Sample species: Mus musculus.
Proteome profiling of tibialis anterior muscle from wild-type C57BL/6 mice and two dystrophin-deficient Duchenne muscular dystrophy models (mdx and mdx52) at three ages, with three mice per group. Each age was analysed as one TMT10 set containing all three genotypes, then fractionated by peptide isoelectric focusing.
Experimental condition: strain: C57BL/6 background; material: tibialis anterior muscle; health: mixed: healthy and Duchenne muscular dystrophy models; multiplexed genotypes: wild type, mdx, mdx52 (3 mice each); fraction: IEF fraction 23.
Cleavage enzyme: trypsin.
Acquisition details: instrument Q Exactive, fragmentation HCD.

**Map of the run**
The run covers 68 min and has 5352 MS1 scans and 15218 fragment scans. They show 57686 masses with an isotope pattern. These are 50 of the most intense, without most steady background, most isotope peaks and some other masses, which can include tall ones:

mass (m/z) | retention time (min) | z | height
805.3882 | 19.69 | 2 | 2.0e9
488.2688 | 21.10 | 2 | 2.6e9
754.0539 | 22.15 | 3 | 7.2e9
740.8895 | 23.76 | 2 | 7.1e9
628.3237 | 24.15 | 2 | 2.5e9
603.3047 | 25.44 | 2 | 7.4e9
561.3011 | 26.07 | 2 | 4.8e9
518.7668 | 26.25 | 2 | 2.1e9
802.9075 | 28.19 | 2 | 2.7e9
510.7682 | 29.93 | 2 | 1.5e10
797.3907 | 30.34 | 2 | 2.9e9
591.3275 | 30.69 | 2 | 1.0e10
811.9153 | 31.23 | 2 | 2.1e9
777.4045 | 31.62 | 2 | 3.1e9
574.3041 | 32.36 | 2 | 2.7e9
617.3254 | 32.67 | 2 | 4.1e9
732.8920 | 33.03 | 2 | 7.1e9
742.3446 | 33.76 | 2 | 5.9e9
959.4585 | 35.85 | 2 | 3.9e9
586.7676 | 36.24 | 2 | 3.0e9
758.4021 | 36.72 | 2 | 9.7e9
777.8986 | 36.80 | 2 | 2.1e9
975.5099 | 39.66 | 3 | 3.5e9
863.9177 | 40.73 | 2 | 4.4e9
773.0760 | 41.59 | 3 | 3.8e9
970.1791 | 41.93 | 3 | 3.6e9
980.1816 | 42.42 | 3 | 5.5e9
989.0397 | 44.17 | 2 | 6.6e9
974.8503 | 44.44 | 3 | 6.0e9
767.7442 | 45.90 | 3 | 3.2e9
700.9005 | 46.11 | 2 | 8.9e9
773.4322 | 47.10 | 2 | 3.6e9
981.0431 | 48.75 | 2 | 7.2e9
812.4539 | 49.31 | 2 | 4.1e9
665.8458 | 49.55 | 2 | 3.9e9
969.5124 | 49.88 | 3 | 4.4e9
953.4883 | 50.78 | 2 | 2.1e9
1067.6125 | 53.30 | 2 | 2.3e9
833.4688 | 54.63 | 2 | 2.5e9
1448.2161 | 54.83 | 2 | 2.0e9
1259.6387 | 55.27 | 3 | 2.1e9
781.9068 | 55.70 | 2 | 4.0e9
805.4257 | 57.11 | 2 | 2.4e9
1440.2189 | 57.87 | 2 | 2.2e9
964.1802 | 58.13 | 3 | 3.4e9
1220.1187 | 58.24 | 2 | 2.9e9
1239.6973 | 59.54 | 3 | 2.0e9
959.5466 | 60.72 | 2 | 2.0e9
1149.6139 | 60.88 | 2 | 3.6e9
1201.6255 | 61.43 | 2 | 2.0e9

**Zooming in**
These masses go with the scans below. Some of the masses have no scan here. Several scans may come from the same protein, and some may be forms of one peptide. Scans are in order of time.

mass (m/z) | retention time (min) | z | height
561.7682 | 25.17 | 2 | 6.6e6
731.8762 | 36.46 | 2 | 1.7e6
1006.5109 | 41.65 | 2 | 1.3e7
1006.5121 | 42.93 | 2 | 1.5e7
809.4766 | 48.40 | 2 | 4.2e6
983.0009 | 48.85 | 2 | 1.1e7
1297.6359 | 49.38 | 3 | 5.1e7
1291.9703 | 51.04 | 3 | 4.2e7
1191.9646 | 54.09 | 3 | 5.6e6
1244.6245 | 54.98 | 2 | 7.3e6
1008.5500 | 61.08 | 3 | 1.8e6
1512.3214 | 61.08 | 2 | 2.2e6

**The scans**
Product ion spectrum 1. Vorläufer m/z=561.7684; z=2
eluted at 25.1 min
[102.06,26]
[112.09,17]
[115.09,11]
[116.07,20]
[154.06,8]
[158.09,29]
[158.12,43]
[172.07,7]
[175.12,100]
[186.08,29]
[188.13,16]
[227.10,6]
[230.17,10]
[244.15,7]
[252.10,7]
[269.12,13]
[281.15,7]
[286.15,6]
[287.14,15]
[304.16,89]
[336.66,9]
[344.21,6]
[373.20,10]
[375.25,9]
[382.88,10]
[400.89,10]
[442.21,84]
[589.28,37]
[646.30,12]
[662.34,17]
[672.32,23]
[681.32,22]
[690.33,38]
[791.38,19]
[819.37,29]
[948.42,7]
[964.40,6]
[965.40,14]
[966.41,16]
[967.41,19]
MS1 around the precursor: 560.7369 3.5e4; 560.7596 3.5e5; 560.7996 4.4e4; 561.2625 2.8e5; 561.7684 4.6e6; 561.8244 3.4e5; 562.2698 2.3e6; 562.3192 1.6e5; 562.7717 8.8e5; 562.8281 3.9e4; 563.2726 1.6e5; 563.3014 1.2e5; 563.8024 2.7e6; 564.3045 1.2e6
Sequences that fit:
1) [TMT6plex]-D[Dehydrated]DFTEER | 45%
2) [TMT6plex]-DD[Dehydrated]FTEER | 45%
From: Succinate dehydrogenase [ubiquinone] iron-sulfur subunit, mitochondrial (Sdhb, Q9CQA3)
Peak assignments (first sequence):
102.06	imm E
112.09	imm R-NH3
158.09	y1-NH3+
175.12	y1+
230.17	whole tag
286.15	y2-H2O+
287.14	y2-NH3+
304.16	y2+
442.21	b2+
589.28	b3+
662.34	a4+
672.32	b4-H2O+
681.32	y5+
690.33	b4+
791.38	a5+
819.37	b5+
948.42	b6+

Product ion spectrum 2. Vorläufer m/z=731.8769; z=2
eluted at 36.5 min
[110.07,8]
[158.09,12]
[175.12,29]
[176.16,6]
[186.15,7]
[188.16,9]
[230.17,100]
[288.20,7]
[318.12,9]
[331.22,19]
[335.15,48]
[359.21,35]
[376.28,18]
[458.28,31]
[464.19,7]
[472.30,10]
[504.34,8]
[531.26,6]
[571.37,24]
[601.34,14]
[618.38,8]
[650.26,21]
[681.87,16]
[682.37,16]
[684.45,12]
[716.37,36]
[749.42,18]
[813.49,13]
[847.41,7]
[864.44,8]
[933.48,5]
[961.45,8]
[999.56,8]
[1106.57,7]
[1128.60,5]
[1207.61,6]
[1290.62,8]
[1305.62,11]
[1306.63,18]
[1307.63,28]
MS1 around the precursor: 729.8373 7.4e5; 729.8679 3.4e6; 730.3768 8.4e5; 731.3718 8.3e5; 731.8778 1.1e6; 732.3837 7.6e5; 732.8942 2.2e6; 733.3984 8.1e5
Sequences that fit:
1) [TMT6plex]-K[Succinyl]LLEGEEC[Carbamidomethyl]R | 90%
From: Keratin, type II cytoskeletal 2 epidermal (KRT2, P35908, Homo sapiens) (or a close relative), a common contaminant
Peak assignments:
158.09	y1-NH3+
175.12	y1+
230.17	whole tag
318.12	y2-NH3+
335.15	y2+
458.28	b1+
464.19	y3+
571.37	b2+
650.26	y5+
684.45	b3+
813.49	b4+
999.56	b6+
1128.60	b7+

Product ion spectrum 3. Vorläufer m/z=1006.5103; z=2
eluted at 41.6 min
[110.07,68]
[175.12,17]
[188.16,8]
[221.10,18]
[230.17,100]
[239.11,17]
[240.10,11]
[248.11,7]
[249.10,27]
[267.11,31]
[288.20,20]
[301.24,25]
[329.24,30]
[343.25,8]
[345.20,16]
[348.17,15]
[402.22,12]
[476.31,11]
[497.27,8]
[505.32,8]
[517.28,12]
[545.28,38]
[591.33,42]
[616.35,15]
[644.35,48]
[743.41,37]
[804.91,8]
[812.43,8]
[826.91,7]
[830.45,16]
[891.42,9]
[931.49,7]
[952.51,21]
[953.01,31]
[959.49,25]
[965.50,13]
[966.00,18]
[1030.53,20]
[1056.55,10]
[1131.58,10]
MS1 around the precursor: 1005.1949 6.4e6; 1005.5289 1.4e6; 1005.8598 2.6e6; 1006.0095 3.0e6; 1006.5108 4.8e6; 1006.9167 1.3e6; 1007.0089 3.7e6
Sequences that fit:
1) [TMT6plex]-DGE[Methyl]VVSEATQQQHEVL | 90%
From: Desmin (Des, P31001)
Peak assignments:
110.07	imm H
230.17	whole tag
345.20	b1+
402.22	b2+
497.27	y4+
517.28	a3+
545.28	b3+
616.35	a4+
644.35	b4+
743.41	b5+
812.43	b6-H2O+
826.91	b13++
830.45	b6+
891.42	b14++
931.49	a7+
959.49	b7+
1030.53	b8+
1131.58	b9+

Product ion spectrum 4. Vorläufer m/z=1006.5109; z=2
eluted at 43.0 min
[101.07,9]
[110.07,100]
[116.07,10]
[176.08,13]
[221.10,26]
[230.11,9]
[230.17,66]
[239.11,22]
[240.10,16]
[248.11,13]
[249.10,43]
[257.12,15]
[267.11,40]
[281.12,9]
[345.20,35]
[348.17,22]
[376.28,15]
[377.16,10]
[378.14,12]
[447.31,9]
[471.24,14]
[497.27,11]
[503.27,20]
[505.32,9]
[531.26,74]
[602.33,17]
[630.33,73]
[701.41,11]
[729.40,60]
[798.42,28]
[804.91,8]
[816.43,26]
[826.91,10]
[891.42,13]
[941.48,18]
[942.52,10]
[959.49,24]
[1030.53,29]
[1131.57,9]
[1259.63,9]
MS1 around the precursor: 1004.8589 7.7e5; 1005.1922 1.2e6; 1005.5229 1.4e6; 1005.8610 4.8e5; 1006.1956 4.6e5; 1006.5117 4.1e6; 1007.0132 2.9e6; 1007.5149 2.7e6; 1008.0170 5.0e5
Same precursor as scan 3. A modification may sit on another residue here, which would move the fragments between the two sites. Shared peaks include scan 3's b1+, b7+, b8+, b9+, b13++, b14++ and y4+.
Sequences that fit:
1) [TMT6plex]-DGEVVSE[Methyl]ATQQQHEVL | 90%
From: Desmin (Des, P31001)
Peak assignments:
101.07	imm Q
110.07	imm H
230.11	internal TQ
230.17	whole tag
239.11	internal HE-CO
249.10	internal HE-H2O
257.12	internal QQ
267.11	internal HE
345.20	b1+
497.27	y4+
503.27	a3+
531.26	b3+
602.33	a4+
630.33	b4+
701.41	a5+
729.40	b5+
798.42	b6-H2O+
816.43	b6+
826.91	b13++
891.42	b14++
941.48	b7-H2O+
959.49	b7+
1030.53	b8+
1131.57	b9+
1259.63	b10+

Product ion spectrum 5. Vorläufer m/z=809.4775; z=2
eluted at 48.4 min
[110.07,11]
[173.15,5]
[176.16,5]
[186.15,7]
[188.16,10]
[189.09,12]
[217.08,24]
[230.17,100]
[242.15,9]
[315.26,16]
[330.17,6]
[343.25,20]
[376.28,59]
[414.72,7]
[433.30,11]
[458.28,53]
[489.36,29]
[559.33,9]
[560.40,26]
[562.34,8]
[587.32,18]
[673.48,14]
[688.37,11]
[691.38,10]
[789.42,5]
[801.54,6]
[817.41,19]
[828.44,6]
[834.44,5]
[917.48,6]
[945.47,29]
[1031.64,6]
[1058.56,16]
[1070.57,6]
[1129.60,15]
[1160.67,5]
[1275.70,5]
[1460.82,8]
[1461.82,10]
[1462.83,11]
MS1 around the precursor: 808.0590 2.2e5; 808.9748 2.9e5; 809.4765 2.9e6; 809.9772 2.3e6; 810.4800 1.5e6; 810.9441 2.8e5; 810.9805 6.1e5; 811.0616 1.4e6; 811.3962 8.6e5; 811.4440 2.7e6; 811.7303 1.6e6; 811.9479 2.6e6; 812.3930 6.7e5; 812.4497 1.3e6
Sequences that fit:
1) [TMT6plex]-LDETEQLALK[TMT6plex] | 75%
Peak assignments:
230.17	whole tag
242.15	internal QL
315.26	a1+
343.25	b1+
376.28	y1+
458.28	b2+
489.36	y2+
559.33	a3+
560.40	y3+
587.32	b3+
673.48	y4+
688.37	b4+
789.42	a5+
801.54	y5+
817.41	b5+
917.48	a6+
945.47	b6+
1058.56	b7+
1129.60	b8+
1160.67	y8+
1275.70	y9+

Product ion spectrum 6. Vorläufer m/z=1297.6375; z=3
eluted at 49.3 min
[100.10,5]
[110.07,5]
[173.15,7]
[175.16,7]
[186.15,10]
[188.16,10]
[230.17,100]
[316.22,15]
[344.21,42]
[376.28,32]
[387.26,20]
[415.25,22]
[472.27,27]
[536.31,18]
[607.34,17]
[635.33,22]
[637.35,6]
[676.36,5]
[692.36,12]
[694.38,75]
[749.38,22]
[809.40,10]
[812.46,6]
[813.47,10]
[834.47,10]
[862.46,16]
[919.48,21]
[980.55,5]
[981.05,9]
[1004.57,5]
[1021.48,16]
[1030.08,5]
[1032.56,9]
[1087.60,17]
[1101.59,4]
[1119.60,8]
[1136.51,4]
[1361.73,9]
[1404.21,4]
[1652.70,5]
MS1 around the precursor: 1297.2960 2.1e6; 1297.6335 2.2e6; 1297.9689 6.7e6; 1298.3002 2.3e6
Sequences that fit:
1) [TMT6plex]-NAGYGGLGLSIEGPSK[TMT6plex]VDINC[Carbamidomethyl]EDM[Oxidation]EDGTC[Carbamidomethyl]K[TMT6plex] isolated at M+1 | 98%
From: Filamin-C (Flnc, Q8VHX6)
Peak assignments:
230.17	whole tag
316.22	a1+
344.21	b1+
376.28	y1+
387.26	a2+
415.25	b2+
472.27	b3+
536.31	y2+
607.34	a4+
635.33	b4+
637.35	y3+
676.36	y4-H2O+
692.36	b5+
694.38	y4+
749.38	b6+
809.40	y5+
834.47	a7+
862.46	b7+
919.48	b8+
980.55	b16++
981.05	b16++ M+1
1004.57	a9+
1021.48	y7-CH4SO+
1030.08	b17++
1032.56	b9+
1087.60	b18++
1101.59	b10-H2O+
1119.60	b10+
1136.51	y8-CH4SO+
1361.73	b12+
1652.70	y12-CH4SO+

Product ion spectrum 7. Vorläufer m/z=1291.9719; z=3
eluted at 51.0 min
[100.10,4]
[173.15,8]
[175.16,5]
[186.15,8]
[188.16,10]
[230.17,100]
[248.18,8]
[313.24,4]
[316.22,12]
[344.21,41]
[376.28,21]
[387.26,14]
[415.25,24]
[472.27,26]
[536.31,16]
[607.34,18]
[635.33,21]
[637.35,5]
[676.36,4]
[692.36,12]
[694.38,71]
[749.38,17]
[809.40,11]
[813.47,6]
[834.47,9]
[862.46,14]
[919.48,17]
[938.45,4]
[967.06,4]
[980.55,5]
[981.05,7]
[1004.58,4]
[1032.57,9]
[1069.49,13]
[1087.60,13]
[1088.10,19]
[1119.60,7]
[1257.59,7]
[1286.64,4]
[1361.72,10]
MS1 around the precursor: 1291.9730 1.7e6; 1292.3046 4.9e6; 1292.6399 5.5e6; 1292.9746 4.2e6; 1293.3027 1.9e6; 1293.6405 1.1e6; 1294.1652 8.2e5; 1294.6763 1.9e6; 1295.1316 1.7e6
Sequences that fit:
1) [TMT6plex]-NAGYGGLGLSIEGPSK[TMT6plex]VDINC[Carbamidomethyl]EDMEDGTC[Carbamidomethyl]K[TMT6plex] | 99%
From: Filamin-C (Flnc, Q8VHX6)
Peak assignments:
230.17	whole tag
316.22	a1+
344.21	b1+
376.28	y1+
387.26	a2+
415.25	b2+
472.27	b3+
536.31	y2+
607.34	a4+
635.33	b4+
637.35	y3+
676.36	y4-H2O+
692.36	b5+
694.38	y4+
749.38	b6+
809.40	y5+
834.47	a7+
862.46	b7+
919.48	b8+
938.45	y6+
980.55	b16++
981.05	b16++ M+1
1004.58	a9+
1032.57	b9+
1069.49	y7+
1087.60	b18++
1088.10	b18++ M+1
1119.60	b10+
1361.72	b12+

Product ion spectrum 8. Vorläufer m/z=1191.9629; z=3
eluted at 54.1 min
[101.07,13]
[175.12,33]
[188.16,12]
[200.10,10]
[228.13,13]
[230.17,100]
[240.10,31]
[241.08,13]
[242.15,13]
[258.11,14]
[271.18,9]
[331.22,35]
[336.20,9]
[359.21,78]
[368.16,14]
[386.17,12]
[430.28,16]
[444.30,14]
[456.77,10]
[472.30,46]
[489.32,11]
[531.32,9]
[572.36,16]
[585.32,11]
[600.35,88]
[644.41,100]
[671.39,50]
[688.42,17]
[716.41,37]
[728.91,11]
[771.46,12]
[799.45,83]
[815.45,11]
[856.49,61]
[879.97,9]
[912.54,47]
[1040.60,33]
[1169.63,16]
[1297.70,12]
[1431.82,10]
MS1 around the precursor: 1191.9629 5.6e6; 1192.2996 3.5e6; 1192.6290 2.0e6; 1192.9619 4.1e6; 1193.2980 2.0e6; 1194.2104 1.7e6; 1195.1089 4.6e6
Sequences that fit:
1) [TMT6plex]-ELQAQLQEQQVQVEM[Oxidation]DMSK[TMT6plex]PDLTAALR | 95%
From: Desmin (Des, P31001)
Peak assignments:
101.07	imm Q
175.12	y1+
200.10	internal QA
228.13	internal QV
230.17	whole tag
240.10	internal QE-H2O
242.15	internal LQ
258.11	internal QE
271.18	y2-NH3+
331.22	a1+
359.21	b1+
368.16	internal QEQ-H2O
386.17	internal QEQ
430.28	y4+
444.30	a2+
472.30	b2+
531.32	y5+
572.36	a3+
600.35	b3+
644.41	y6+
671.39	b4+
716.41	y11++
771.46	a5+
799.45	b5+
856.49	y8+
912.54	b6+
1040.60	b7+
1169.63	b8+
1297.70	b9+
1431.82	y11+

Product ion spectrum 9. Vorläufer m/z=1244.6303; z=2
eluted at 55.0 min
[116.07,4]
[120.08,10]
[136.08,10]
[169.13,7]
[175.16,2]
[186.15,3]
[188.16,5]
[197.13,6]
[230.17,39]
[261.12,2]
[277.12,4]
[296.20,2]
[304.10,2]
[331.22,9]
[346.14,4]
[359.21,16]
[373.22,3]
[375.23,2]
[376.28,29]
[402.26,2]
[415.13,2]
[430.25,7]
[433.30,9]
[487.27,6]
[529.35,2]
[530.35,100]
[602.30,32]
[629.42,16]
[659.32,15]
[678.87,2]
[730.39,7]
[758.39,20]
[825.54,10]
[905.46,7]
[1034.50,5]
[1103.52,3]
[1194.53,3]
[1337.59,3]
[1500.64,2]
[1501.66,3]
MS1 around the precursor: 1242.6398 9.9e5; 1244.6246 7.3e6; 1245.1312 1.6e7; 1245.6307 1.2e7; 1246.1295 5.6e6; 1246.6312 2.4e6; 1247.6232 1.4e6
Sequences that fit:
1) [TMT6plex]-EAGDGVFEC[Carbamidomethyl]E[Methyl]YYPVVPGK[TMT6plex] | 90%
From: Filamin-C (Flnc, Q8VHX6)
Peak assignments:
120.08	imm F
136.08	imm Y
169.13	internal PV-CO
197.13	internal PV
230.17	whole tag
261.12	internal YP
277.12	internal FE
296.20	internal PVV
304.10	internal C[Carbamidomethyl]E[Methyl]
331.22	a1+
359.21	b1+
376.28	y1+
402.26	a2+
430.25	b2+
433.30	y2+
487.27	b3+
530.35	y3+
602.30	b4+
629.42	y4+
659.32	b5+
730.39	a6+
758.39	b6+
825.54	y6+
905.46	b7+
1034.50	b8+
1194.53	b9+
1337.59	b10+
1500.64	b11+

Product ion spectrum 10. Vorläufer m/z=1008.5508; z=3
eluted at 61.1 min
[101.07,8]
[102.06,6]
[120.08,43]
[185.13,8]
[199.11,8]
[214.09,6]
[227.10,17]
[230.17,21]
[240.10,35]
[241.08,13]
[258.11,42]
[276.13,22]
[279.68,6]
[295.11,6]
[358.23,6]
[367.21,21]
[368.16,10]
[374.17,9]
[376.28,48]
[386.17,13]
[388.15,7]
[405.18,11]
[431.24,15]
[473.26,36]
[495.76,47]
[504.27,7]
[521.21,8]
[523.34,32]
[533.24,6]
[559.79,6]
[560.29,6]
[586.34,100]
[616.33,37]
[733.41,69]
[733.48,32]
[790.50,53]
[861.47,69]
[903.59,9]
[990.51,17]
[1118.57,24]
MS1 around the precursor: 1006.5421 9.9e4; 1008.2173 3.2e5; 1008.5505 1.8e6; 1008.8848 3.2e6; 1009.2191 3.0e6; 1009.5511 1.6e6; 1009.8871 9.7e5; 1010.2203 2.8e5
Sequences that fit:
1) [TMT6plex]-QDIFQEQLAAIPEFM[Oxidation]NLGPLFK[TMT6plex] | 99%
From: Coatomer subunit gamma-2 (Copg2, Q9QXK3)
Peak assignments:
101.07	imm Q
102.06	imm E
120.08	imm F
185.13	internal LA
199.11	internal PE-CO
227.10	internal PE
230.17	whole tag
240.10	internal QE-H2O
258.11	internal QE
276.13	internal FQ
295.11	internal FM[Oxidation]
358.23	b1+
368.16	internal QEQ-H2O
374.17	internal PEF
376.28	y1+
386.17	internal QEQ
405.18	internal FQE
473.26	b2+
521.21	internal PEFM[Oxidation]
523.34	y2+
533.24	internal FQEQ
586.34	b3+
733.41	b4+
733.48	y4+
790.50	y5+
861.47	b5+
903.59	y6+
990.51	b6+
1118.57	b7+

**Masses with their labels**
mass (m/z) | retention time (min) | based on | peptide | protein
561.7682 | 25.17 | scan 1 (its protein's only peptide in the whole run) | [TMT6plex]-D[Dehydrated]DFTEER (site uncertain) | Sdhb (rests on one peptide)
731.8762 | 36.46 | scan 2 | [TMT6plex]-K[Succinyl]LLEGEEC[Carbamidomethyl]R | KRT2 of Homo sapiens (or a close relative), a contaminant
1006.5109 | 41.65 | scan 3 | [TMT6plex]-DGE[Methyl]VVSEATQQQHEVL | Des
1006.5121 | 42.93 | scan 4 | [TMT6plex]-DGEVVSE[Methyl]ATQQQHEVL | Des
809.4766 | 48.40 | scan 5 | [TMT6plex]-LDETEQLALK[TMT6plex] (uncertain) | -
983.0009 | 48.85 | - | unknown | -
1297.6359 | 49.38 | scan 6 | [TMT6plex]-NAGYGGLGLSIEGPSK[TMT6plex]VDINC[Carbamidomethyl]EDM[Oxidation]EDGTC[Carbamidomethyl]K[TMT6plex] isolated at M+1 | Flnc
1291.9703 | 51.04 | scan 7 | [TMT6plex]-NAGYGGLGLSIEGPSK[TMT6plex]VDINC[Carbamidomethyl]EDMEDGTC[Carbamidomethyl]K[TMT6plex] | Flnc
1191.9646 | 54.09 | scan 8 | [TMT6plex]-ELQAQLQEQQVQVEM[Oxidation]DMSK[TMT6plex]PDLTAALR | Des
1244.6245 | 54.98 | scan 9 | [TMT6plex]-EAGDGVFEC[Carbamidomethyl]E[Methyl]YYPVVPGK[TMT6plex] | Flnc
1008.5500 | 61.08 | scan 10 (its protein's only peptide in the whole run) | [TMT6plex]-QDIFQEQLAAIPEFM[Oxidation]NLGPLFK[TMT6plex] | Copg2 (rests on one peptide)
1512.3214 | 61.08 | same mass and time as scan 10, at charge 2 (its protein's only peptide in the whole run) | [TMT6plex]-QDIFQEQLAAIPEFM[Oxidation]NLGPLFK[TMT6plex] | Copg2 (rests on one peptide)

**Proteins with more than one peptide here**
- Scans 3, 4 and 8: 2 peptides of Desmin (Des, P31001). These scans cover residues 248-274 and 454-469 of its 469 residues.
- Scans 6, 7 and 9: 2 peptides of Filamin-C (Flnc, Q8VHX6). These scans cover residues 528-545 and 2069-2098 of its 2726 residues.